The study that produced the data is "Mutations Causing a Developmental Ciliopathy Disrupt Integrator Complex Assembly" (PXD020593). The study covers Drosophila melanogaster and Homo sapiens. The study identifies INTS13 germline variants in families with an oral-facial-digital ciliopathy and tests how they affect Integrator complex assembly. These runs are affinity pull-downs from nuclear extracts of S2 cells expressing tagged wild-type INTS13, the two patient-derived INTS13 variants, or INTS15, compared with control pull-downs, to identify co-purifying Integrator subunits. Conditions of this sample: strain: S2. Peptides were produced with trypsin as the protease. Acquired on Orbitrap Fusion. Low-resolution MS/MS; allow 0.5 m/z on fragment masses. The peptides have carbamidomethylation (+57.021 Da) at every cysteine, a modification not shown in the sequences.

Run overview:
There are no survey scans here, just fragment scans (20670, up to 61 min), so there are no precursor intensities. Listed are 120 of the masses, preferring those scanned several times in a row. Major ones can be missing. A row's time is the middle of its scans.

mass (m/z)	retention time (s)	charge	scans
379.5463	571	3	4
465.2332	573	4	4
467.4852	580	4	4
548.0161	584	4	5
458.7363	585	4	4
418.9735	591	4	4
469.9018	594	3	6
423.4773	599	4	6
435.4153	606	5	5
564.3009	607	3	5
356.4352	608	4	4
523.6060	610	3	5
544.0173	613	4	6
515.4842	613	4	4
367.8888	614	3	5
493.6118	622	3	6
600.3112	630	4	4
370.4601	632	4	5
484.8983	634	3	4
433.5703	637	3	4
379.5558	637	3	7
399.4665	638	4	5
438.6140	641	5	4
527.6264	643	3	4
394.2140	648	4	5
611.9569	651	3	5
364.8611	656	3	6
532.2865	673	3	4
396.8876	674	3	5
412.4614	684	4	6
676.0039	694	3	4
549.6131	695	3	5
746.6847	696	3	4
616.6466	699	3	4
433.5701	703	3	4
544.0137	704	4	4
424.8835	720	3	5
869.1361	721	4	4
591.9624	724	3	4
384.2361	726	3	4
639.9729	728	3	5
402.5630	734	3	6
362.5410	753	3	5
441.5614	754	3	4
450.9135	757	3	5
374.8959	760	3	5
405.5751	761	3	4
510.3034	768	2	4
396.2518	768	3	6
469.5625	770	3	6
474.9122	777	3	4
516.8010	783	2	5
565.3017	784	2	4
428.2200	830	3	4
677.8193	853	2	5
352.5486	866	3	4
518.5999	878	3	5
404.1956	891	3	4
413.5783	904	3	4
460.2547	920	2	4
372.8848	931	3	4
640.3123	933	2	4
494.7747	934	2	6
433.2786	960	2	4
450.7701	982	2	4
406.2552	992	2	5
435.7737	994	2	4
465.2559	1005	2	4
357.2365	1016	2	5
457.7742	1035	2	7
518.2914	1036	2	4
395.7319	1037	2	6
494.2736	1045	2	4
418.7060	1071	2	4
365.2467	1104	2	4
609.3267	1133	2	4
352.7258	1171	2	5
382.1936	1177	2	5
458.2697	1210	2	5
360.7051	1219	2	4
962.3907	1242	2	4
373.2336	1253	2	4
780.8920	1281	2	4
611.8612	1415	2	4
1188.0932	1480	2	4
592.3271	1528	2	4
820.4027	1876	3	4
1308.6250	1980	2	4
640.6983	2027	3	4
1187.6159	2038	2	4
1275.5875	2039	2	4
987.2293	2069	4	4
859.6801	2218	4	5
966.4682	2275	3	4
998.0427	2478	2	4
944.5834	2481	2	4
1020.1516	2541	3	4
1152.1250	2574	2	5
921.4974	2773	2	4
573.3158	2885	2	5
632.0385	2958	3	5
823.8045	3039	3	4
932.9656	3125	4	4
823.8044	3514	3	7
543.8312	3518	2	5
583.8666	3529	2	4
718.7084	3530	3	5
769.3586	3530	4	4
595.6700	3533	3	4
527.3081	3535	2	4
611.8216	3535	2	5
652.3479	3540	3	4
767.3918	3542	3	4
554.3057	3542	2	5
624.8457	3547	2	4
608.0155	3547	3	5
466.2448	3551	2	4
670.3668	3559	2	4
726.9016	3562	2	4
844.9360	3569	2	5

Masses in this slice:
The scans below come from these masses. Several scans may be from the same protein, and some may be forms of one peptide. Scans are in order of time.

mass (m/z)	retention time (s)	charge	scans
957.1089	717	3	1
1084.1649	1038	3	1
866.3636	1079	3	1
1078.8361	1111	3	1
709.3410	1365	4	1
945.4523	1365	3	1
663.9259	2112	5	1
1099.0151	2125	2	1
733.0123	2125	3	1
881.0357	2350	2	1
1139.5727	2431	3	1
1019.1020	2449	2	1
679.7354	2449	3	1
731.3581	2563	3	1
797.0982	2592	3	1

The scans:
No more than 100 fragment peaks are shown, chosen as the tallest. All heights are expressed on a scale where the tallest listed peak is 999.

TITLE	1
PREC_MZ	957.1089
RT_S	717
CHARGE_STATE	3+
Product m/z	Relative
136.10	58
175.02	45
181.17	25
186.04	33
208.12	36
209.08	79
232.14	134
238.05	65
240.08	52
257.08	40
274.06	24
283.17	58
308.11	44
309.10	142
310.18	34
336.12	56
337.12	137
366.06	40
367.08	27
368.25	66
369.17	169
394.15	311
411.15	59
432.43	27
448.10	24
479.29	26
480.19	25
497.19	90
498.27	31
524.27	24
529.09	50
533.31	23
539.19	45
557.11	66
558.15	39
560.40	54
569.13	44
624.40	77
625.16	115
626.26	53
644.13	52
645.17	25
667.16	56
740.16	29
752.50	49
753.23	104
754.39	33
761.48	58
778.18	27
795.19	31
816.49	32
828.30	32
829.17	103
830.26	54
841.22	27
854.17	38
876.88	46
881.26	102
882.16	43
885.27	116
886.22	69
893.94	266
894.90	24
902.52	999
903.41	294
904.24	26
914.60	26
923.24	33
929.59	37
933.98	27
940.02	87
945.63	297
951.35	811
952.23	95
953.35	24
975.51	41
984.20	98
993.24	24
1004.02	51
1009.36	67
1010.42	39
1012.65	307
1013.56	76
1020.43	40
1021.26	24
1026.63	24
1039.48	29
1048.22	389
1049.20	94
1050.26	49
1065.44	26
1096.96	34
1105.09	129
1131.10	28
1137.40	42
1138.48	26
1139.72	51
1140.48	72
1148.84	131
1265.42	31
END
Peak labels: y1 175.02, y2 232.14, y3 369.17, y4 497.19, y5 625.16, y6 753.23, y7 881.26, y8 1009.36, y9 1137.40, y10 1265.42, y15++ 902.52, y16++ 984.20, y17++ 1012.65, y18++ 1048.22, y19++ 1105.09, y20++ 1148.84, b3 283.17, b5 411.15, b4-H2O 336.12, b4-NH3 337.12, b5-NH3 394.15, b9-H2O 828.30, b9-NH3 829.17, b10-H2O 885.27, parent-H2O+++ 951.35, Imm-Y 136.10, y4 isotope 498.27, y5 isotope 626.26, y6 isotope 754.39, b9-NH3 isotope 830.26, y7 isotope 882.16, y8 isotope 1010.42, y9 isotope 1138.48
Suggested sequence: QPGAGYSNAGYPGQQQQQQQQQQHGR (prob. 0.99)

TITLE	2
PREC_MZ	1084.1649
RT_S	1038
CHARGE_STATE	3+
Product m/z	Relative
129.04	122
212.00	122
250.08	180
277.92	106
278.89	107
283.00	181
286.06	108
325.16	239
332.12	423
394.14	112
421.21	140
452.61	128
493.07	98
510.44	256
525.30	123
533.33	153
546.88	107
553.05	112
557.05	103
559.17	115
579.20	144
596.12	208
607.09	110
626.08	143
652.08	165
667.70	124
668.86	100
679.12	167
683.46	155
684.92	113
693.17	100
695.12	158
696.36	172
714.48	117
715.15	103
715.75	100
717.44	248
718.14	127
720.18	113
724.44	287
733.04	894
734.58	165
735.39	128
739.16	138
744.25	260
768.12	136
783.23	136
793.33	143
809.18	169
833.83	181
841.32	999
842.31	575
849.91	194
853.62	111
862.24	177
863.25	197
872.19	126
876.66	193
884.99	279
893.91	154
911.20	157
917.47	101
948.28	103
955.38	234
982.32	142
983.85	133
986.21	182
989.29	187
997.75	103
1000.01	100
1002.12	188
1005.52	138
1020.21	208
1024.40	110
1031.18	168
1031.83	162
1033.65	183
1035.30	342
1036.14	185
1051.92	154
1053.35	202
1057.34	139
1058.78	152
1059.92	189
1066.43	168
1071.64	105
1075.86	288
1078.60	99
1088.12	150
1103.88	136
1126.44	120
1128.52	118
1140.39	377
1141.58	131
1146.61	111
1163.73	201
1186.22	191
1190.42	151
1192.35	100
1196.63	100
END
Peak labels: y3 332.12, y5 559.17, y7 744.25, y8 841.32, y9 955.38, y11 1140.39, y14++ 733.04, b2 277.92, b10++ 596.12, b16++ 893.91, y1-H2O 129.04, b5-H2O 652.08, a8 1035.30, y10-NH3 or y21++ 1066.43, y8 isotope 842.31, y11 isotope 1141.58
Suggested sequence: NYMM(+15.99)NQQHGAPNAQNAPNLGQNPGQNLGQK (prob. 0.60); else NYM(+15.99)MNQQHGAPNAQNAPNLGQNPGQNLGQK (prob. 0.30)
The doubt is over which residue is modified.

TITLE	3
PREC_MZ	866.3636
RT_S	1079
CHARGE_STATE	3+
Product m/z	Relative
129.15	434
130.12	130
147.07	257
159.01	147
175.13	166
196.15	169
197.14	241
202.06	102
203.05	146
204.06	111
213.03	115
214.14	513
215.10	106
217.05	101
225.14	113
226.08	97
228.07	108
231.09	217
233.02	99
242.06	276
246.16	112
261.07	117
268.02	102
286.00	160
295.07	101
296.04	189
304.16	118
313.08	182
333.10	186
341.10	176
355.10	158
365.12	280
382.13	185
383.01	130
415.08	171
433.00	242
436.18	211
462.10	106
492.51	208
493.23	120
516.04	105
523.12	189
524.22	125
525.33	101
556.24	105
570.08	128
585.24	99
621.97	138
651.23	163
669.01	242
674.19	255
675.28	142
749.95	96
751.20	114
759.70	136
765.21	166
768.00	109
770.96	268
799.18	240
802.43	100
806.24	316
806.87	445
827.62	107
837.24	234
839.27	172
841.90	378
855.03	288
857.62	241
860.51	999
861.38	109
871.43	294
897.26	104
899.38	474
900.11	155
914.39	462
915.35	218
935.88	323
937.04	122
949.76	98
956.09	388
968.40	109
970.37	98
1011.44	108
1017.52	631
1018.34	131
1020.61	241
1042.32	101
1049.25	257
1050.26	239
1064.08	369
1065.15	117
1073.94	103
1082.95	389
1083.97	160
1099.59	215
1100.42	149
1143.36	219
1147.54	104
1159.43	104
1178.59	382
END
Peak labels: y1 147.07, y2 333.10, y3 462.10, y5 674.19, y6 837.24, y8 1049.25, y12++ 770.96, y14++ 871.43, y15++ 935.88, y16++ 1017.52, y17++ 1082.95, y18++ 1147.54, b2 203.05, b4 433.00, b3-H2O 286.00, b4-H2O 415.08, parent-H2O+++ 860.51, Imm-W 159.01, y5 isotope 675.28
Suggested sequence: SDTEMYESNPEKHPDYPDEWK (prob. 0.99)

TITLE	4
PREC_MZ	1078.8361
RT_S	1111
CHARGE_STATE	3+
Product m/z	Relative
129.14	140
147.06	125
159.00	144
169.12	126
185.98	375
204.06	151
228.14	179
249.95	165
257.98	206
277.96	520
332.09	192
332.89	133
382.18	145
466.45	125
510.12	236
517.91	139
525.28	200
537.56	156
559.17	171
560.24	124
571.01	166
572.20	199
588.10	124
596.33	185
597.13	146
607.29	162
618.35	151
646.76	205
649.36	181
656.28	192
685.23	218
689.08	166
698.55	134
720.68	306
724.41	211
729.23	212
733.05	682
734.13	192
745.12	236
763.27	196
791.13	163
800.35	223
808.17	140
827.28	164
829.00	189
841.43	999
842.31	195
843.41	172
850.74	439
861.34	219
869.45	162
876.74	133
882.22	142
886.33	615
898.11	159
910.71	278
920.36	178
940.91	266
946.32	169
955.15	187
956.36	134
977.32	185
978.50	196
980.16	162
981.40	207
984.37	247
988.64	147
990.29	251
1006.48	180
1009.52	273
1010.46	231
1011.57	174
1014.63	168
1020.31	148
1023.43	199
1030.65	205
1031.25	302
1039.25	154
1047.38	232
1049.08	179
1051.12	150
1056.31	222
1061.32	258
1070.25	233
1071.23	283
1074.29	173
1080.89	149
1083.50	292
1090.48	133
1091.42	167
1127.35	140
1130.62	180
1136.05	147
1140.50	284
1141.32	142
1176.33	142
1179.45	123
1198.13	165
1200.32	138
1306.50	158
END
Peak labels: y1 147.06, y3 332.09, y5 559.17, y8 841.43, y10 1083.50, y11 1140.50, y14++ 733.05, y20++ 1030.65, b2 277.96, b8 1047.38, b13++ 729.23, b15++ 850.74, b16++ 886.33, y8 isotope 842.31, y11 isotope 1141.32
Suggested sequence: NYMMNQQHGAPNAQNAPNLGQNPGQNLGQK (prob. 0.90)

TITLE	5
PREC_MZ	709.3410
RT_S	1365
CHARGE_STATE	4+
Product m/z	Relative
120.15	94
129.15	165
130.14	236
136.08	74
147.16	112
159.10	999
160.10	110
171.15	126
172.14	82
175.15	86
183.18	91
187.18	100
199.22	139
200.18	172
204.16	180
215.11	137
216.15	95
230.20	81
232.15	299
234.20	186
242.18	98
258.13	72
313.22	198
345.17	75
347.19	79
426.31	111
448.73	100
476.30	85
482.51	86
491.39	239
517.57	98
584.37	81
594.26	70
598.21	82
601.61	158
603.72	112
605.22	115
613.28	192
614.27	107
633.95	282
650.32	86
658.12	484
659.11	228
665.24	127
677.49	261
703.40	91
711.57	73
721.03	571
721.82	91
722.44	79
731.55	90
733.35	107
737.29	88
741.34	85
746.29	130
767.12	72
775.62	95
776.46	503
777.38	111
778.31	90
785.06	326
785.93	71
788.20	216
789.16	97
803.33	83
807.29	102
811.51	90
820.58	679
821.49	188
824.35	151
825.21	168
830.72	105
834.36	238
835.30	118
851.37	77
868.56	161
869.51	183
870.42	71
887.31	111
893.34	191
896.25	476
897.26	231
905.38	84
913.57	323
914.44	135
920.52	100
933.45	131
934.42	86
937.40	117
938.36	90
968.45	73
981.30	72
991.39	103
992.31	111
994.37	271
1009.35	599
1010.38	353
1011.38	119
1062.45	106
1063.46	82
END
Peak labels: y1 147.16, y2 234.20, y3 347.19, y4 476.30, y5 605.22, y6 733.35, y7 834.36, y8 933.45, y9 1062.45, y13++ 721.03, y15++ 820.58, y16++ 913.57, b3 345.17, b9 896.25, b9++ 448.73, b10 1009.35, b11++ 598.21, b14++ 741.34, b10-H2O 991.39, a10 981.30, b12++ or y11++ 633.95, y14++ or b15++ 785.06, Imm-W 159.10, y7 isotope 835.30, b9 isotope 897.26, y8 isotope 934.42, b10 isotope 1010.38, y9 isotope 1063.46
Suggested sequence: ACIAGHDGNIWAQSSGFEVTKEELSK (prob. 0.99)

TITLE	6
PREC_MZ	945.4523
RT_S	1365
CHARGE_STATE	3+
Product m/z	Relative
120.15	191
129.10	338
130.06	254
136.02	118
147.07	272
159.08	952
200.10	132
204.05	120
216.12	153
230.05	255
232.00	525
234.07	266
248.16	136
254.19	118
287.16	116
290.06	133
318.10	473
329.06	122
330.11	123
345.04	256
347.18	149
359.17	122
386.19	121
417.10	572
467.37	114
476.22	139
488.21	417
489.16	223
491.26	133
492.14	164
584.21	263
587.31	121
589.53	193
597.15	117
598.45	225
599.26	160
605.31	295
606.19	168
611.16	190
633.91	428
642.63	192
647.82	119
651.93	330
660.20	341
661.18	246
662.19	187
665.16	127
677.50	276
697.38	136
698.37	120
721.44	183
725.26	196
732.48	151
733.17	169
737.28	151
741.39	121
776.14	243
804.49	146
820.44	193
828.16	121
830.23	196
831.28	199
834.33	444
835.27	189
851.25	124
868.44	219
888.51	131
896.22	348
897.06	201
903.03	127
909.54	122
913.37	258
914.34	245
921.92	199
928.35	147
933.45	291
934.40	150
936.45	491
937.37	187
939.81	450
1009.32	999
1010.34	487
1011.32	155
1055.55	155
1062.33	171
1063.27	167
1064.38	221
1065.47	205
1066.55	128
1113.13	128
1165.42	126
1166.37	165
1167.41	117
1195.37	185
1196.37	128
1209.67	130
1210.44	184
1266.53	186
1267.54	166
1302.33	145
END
The same neutral mass as scan 5, in a different charge state and at about the same time. The peaks in common include scan 5's y3, y4, y5, y7, y8, y9, y15++ and y16++.
Peak labels: y1 147.07, y2 234.07, y3 347.18, y4 476.22, y5 605.31, y7 834.33, y8 933.45, y8++ 467.37, y9 1062.33, y10 1209.67, y12++ 677.50, y15++ 820.44, y16++ 913.37, y19++ 1055.55, y20++ 1113.13, y24++ 1302.33, b2 232.00, b3 345.04, b7 725.26, b9 896.22, b10 1009.32, b11 1195.37, b11++ 598.45, b14++ 741.39, y1-H2O 129.10, y3-NH3 330.11, a2 204.05, b12++ or y11++ 633.91, y11 or b12 1266.53, parent-H2O+++ 939.81, Imm-F 120.15, Imm-W 159.08, y7 isotope 835.27, b9 isotope 897.06, y8 isotope 934.40, b10 isotope 1010.34, b11 isotope 1196.37
Suggested sequence: ACIAGHDGNIWAQSSGFEVTKEELSK (prob. 0.99)

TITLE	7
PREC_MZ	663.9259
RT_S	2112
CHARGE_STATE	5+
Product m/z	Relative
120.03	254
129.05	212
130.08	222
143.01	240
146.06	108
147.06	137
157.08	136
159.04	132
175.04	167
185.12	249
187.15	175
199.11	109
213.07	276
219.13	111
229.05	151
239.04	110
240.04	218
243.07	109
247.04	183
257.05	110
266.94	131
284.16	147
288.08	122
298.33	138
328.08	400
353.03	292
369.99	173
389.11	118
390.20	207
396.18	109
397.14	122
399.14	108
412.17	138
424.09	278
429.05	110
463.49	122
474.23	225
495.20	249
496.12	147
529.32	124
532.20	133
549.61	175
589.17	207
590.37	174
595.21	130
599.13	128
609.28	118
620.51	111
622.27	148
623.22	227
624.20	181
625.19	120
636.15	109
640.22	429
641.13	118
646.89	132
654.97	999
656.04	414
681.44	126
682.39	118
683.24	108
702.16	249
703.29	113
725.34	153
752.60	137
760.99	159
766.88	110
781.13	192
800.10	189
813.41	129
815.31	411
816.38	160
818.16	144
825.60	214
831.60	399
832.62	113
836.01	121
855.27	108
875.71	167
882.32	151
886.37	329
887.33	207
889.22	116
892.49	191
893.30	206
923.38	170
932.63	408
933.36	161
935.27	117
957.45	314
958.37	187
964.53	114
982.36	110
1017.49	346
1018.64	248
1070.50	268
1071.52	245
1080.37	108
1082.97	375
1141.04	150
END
Peak labels: y1 147.06, y3 397.14, y15++ 932.63, y17++ 1017.49, y18++ 1082.97, y21+++ 831.60, b4 412.17, b6 640.22, y2 or b3 284.16, b6-H2O or y15+++ 622.27, b6 isotope 641.13
Suggested sequence: LGLQNNPSPDDMGIDLDELMKEVEHQLHK (prob. 0.99)

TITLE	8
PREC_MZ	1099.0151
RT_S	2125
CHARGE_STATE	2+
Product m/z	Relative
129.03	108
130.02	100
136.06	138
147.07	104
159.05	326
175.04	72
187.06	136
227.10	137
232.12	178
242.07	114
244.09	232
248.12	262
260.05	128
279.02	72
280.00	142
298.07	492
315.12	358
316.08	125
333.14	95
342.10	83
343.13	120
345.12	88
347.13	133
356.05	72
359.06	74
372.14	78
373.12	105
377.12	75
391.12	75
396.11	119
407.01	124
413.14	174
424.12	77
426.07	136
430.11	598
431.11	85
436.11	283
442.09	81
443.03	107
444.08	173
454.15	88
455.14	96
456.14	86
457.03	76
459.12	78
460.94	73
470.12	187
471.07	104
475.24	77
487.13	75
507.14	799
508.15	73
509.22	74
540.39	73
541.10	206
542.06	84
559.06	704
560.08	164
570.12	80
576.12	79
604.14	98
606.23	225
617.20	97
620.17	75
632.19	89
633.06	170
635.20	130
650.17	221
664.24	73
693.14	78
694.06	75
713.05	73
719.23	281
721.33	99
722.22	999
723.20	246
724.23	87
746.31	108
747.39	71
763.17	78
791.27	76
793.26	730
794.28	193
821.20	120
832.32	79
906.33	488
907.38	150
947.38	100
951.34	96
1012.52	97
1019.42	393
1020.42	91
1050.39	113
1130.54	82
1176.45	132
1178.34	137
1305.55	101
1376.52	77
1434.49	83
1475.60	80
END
Peak labels: y1 147.07, y2 248.12, y3 347.13, y4 507.14, y5 635.20, y6 722.22, y7 793.26, y8 906.33, y9 1019.42, b3 444.08, b4 559.06, b6 821.20, b8 1050.39, b9 1178.34, y1-H2O 129.03, y5-H2O 617.20, b2-H2O 298.07, b3-H2O 426.07, b4-H2O 541.10, Imm-Y 136.06, Imm-W 159.05, y4 isotope 508.15, b4 isotope 560.08, y6 isotope 723.20, y7 isotope 794.28, y8 isotope 907.38, y9 isotope 1020.42
Suggested sequence: (+42.01)-SWQDYVDNQLLASQCVTK (prob. 0.99)

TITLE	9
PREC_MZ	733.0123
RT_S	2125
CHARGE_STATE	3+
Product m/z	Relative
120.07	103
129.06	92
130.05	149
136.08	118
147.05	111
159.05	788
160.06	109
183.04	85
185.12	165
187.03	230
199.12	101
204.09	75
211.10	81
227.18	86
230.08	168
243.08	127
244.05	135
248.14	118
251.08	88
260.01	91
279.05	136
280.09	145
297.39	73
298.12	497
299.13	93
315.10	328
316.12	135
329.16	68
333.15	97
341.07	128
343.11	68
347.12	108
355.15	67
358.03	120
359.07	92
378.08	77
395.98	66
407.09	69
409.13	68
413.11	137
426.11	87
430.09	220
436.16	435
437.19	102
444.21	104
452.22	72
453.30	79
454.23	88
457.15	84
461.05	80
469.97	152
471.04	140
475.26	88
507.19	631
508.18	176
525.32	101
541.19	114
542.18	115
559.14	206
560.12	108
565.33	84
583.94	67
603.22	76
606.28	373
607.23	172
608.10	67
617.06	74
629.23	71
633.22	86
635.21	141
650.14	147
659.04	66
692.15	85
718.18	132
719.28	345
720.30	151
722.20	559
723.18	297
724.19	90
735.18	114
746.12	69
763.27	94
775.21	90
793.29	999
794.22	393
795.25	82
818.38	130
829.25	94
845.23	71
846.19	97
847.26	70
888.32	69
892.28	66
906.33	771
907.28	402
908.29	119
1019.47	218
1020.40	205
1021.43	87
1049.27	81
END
Same neutral mass as scan 8, at another charge and at about the same time. Shared peaks include scan 8's y1, y2, y3, y4, y5, y7, y8 and y9.
Peak labels: y1 147.05, y2 248.14, y3 347.12, y4 507.19, y5 635.21, y7 793.29, y8 906.33, y9 1019.47, b3 444.21, b4 559.14, y1-H2O 129.06, y2-H2O 230.08, y3-H2O 329.16, y8-H2O 888.32, b2-H2O 298.12, b3-H2O 426.11, b1 or y1-NH3 130.05, b5 or y6 722.20, Imm-Y 136.08, Imm-W 159.05, y4 isotope 508.18, y7 isotope 794.22, y8 isotope 907.28
Suggested sequence: (+42.01)-SWQDYVDNQLLASQCVTK (prob. 0.99)

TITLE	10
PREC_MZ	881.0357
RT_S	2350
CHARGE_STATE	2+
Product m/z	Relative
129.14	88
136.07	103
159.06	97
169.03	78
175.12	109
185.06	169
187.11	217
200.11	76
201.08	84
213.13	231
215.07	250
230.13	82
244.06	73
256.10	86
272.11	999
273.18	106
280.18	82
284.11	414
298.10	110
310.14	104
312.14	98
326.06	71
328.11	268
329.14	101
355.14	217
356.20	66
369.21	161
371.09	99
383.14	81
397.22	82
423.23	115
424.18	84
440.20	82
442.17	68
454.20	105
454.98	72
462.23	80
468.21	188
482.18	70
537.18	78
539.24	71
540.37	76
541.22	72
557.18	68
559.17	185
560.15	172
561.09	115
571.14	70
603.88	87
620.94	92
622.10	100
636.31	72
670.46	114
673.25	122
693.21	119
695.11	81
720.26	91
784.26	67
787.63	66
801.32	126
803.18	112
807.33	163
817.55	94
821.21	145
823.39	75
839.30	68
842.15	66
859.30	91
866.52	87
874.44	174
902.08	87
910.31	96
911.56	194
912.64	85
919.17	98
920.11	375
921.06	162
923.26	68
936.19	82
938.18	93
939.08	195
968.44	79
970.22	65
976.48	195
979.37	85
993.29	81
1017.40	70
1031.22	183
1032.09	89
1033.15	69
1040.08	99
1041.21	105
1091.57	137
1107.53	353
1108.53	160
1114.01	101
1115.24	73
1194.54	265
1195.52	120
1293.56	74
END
Peak labels: y1 175.12, y2 272.11, y5 557.18, y10 1107.53, y11 1194.54, y12 1293.56, b2 213.13, b3 284.11, b4 397.22, b5 468.21, b11 1091.57, y4-H2O 482.18, b7-H2O 636.31, a2 185.06, a3 256.10, a4 369.21, a5 440.20, y10 isotope 1108.53, y11 isotope 1195.52
Suggested sequence: VLALAVSPLNLLGIDPR (prob. 0.99)

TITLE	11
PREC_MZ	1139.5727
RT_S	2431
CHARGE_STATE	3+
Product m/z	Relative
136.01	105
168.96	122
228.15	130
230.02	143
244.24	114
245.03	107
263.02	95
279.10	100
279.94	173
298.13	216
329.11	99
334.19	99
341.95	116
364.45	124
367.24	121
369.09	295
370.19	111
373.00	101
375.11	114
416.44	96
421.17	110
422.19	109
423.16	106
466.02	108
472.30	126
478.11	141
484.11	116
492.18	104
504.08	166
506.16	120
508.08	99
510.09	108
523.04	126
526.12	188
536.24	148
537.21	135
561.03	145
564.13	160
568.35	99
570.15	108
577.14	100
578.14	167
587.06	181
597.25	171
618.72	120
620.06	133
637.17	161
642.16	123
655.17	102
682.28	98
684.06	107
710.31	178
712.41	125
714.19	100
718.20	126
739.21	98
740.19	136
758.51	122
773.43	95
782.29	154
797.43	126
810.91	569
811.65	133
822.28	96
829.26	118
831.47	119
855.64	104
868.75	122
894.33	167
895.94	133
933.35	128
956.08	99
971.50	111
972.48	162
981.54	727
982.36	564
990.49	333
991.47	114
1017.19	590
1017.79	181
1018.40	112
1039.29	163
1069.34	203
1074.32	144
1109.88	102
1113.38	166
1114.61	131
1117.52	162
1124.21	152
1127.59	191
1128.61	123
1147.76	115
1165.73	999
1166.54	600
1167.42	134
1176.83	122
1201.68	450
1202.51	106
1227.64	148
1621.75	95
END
Peak labels: y3 375.11, y8 990.49, y9 1127.59, y14++ 810.91, y16++ 933.35, y17++ 981.54, y18++ 1017.19, y21++ 1165.73, b3 334.19, b30++ 1621.75, y2-H2O 228.15, b5-H2O 536.24, y8-H2O or y17-H2O++ 972.48, Imm-Y 136.01, y8 isotope 991.47, y9 isotope 1128.61
Suggested sequence: TMTGYVTDFAPSIAPMIPALIVHCVNEIEAR (prob. 0.90)

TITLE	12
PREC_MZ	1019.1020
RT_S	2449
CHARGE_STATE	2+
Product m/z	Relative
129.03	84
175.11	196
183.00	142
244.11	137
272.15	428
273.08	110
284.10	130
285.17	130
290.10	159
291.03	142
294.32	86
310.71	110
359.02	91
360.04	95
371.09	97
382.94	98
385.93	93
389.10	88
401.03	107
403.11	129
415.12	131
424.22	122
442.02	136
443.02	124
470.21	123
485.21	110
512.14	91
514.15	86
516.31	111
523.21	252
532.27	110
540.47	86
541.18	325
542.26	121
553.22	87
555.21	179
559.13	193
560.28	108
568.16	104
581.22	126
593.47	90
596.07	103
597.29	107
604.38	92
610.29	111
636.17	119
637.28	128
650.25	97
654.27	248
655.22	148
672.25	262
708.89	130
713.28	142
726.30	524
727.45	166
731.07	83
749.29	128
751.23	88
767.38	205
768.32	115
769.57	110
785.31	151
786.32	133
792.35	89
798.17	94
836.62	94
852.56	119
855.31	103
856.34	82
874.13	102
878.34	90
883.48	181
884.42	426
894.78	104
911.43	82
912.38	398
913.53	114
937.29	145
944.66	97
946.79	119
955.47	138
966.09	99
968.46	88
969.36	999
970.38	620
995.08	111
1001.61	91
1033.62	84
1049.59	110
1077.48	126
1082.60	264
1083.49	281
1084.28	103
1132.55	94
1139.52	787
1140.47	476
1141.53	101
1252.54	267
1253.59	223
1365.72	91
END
Peak labels: y1 175.11, y2 290.10, y3 403.11, y4 516.31, y6 726.30, y7 855.31, y8 912.38, y9 969.36, y10 1082.60, y11 1139.52, y12 1252.54, y13 1365.72, b4 401.03, b6 559.13, b7 672.25, b8 785.31, b10 955.47, b3-H2O 284.10, b5-H2O 470.21, b6-H2O 541.18, b7-H2O 654.27, b8-H2O 767.38, b6-H2O isotope 542.26, y6 isotope 727.45, b8-H2O isotope 768.32, y8 isotope 913.53, y9 isotope 970.38, y11 isotope 1140.47, y12 isotope 1253.59
Suggested sequence: STIVSAIILGLGGEPILLDR (prob. 0.99)

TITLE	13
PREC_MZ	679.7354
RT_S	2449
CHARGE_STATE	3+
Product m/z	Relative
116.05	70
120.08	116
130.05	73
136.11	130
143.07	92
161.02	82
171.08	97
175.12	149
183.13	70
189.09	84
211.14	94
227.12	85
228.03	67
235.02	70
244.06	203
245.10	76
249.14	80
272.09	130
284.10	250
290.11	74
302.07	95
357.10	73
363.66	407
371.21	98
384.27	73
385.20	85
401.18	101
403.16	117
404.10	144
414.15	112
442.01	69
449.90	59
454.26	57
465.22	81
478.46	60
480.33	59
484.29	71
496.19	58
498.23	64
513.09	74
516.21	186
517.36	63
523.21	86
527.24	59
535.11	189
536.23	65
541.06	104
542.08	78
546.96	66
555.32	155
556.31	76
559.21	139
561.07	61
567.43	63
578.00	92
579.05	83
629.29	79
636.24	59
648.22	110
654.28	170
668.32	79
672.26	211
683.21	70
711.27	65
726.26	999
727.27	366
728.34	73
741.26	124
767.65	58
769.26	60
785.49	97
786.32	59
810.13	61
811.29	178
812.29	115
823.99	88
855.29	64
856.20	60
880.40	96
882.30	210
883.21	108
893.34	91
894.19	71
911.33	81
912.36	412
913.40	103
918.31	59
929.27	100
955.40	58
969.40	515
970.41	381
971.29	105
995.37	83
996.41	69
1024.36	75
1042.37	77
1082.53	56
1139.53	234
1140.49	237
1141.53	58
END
The same neutral mass as scan 12, in a different charge state and at about the same time. The peaks in common include that scan's y3, y4, y6, y7, y8, y9, y10 and y11.
Peak labels: y1 175.12, y2 290.11, y3 403.16, y4 516.21, y5 629.29, y6 726.26, y6++ 363.66, y7 855.29, y8 912.36, y9 969.40, y10 1082.53, y11 1139.53, y13++ 683.21, b2 189.09, b3 302.07, b4 401.18, b6 559.21, b7 672.26, b8 785.49, b10 955.40, y4-H2O 498.23, b3-H2O 284.10, b7-H2O 654.28, b9-H2O 880.40, a2 161.02, y4 isotope 517.36, y6 isotope 727.27, b8 isotope 786.32, y8 isotope 913.40, y9 isotope 970.41
Suggested sequence: STIVSAIILGLGGEPILLDR (prob. 0.99)

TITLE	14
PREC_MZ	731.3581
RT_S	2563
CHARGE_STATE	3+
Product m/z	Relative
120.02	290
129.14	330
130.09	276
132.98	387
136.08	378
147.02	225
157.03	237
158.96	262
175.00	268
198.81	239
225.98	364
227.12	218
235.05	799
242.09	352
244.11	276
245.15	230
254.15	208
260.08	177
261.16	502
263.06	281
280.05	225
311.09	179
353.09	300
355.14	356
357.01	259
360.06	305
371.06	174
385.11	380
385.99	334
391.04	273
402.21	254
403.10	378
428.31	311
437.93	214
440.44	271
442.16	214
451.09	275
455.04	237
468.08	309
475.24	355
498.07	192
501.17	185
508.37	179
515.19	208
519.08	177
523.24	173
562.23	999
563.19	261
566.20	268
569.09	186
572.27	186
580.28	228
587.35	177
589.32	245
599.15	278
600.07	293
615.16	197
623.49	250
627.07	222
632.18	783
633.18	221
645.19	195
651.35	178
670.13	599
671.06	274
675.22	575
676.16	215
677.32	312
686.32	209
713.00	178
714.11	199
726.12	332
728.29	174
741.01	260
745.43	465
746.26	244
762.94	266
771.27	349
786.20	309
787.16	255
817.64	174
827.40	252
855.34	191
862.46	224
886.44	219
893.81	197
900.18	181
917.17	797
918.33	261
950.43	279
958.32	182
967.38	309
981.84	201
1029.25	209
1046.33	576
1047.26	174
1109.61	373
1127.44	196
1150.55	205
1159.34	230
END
Peak labels: y1 147.02, y2 261.16, y3 360.06, y4 475.24, y5 562.23, y6 675.22, y9 1046.33, y10 1159.34, y10++ 580.28, b2 263.06, b3 391.04, b4 519.08, b5 632.18, b6 745.43, b4-H2O 501.17, b5-NH3 615.16, b6-NH3 728.29, b7-H2O 855.34, a2 235.05, b15++ or y8 917.17, Imm-F 120.02, y5 isotope 563.19, b5 isotope 633.18, y6 isotope 676.16, b6 isotope 746.26, y9 isotope 1047.26
Suggested sequence: DFQQLLQCLENQISDVNK (prob. 0.99)

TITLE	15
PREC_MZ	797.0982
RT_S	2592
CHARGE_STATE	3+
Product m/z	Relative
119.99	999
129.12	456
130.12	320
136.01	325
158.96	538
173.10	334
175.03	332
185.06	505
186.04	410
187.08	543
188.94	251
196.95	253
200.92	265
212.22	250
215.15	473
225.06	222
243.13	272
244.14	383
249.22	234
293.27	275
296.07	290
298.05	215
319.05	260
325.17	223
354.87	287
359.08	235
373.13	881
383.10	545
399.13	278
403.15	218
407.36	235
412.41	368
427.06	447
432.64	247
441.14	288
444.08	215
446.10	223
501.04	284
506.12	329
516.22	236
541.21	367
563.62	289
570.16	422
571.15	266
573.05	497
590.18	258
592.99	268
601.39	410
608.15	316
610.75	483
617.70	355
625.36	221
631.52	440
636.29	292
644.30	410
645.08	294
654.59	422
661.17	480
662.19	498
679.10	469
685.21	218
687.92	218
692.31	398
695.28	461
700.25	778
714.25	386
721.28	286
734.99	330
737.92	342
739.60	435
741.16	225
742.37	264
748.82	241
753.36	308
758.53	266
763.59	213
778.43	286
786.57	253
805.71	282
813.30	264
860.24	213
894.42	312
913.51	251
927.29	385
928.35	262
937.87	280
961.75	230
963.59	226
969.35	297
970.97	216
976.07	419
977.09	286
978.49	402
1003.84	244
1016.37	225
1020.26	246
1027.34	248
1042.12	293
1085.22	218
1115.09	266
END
Peak labels: y1 175.03, y3 373.13, y5 601.39, y6 700.25, y7 813.30, y7++ 407.36, y10++ 617.70, b2 185.06, b3 298.05, b4 427.06, Imm-F 119.99, Imm-Y 136.01, Imm-W 158.96
Suggested sequence: ALLELPVSFWEQYIVIDPTR (prob. 0.99)

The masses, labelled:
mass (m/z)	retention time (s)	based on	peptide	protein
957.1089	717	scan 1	QPGAGYSNAGYPGQQQQQQQQQQHGR	CG7065
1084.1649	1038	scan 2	NYMM(+15.99)NQQHGAPNAQNAPNLGQNPGQNLGQK (site uncertain)	CG7065
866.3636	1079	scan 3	SDTEMYESNPEKHPDYPDEWK	CG7065
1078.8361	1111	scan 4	NYMMNQQHGAPNAQNAPNLGQNPGQNLGQK	CG7065
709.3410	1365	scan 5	ACIAGHDGNIWAQSSGFEVTKEELSK	chic
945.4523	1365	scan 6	ACIAGHDGNIWAQSSGFEVTKEELSK	chic
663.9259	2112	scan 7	LGLQNNPSPDDMGIDLDELMKEVEHQLHK	CG7065
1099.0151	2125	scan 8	(+42.01)-SWQDYVDNQLLASQCVTK	chic
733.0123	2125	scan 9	(+42.01)-SWQDYVDNQLLASQCVTK	chic
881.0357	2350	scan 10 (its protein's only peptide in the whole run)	VLALAVSPLNLLGIDPR	Trf4-1 (rests on one peptide)
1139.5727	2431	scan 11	TMTGYVTDFAPSIAPMIPALIVHCVNEIEAR	tum
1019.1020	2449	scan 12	STIVSAIILGLGGEPILLDR	SMC5
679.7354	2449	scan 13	STIVSAIILGLGGEPILLDR	SMC5
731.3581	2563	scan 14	DFQQLLQCLENQISDVNK	SMC5
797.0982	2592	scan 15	ALLELPVSFWEQYIVIDPTR	tum

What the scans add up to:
- Scans 1, 2, 3, 4 and 7: 4 peptides of Uncharacterized protein CG7065 (CG7065, Q7YZA2). These scans cover residues 293-313, 777-805 and 1075-1130 of its 1231 residues.
- Scans 5, 6, 8 and 9: 2 peptides of Profilin (chic, P25843). These scans cover residues 2-45 of its 126 residues.
- Scans 11 and 15: 2 peptides of Rac GTPase-activating protein 1 (tum, Q9N9Z9). These scans cover residues 378-408 and 561-580 of its 625 residues.
- Scans 12, 13 and 14: 2 peptides of Structural maintenance of chromosomes protein 5 (SMC5, Q7YU66). These scans cover residues 50-69 and 763-780 of its 1034 residues.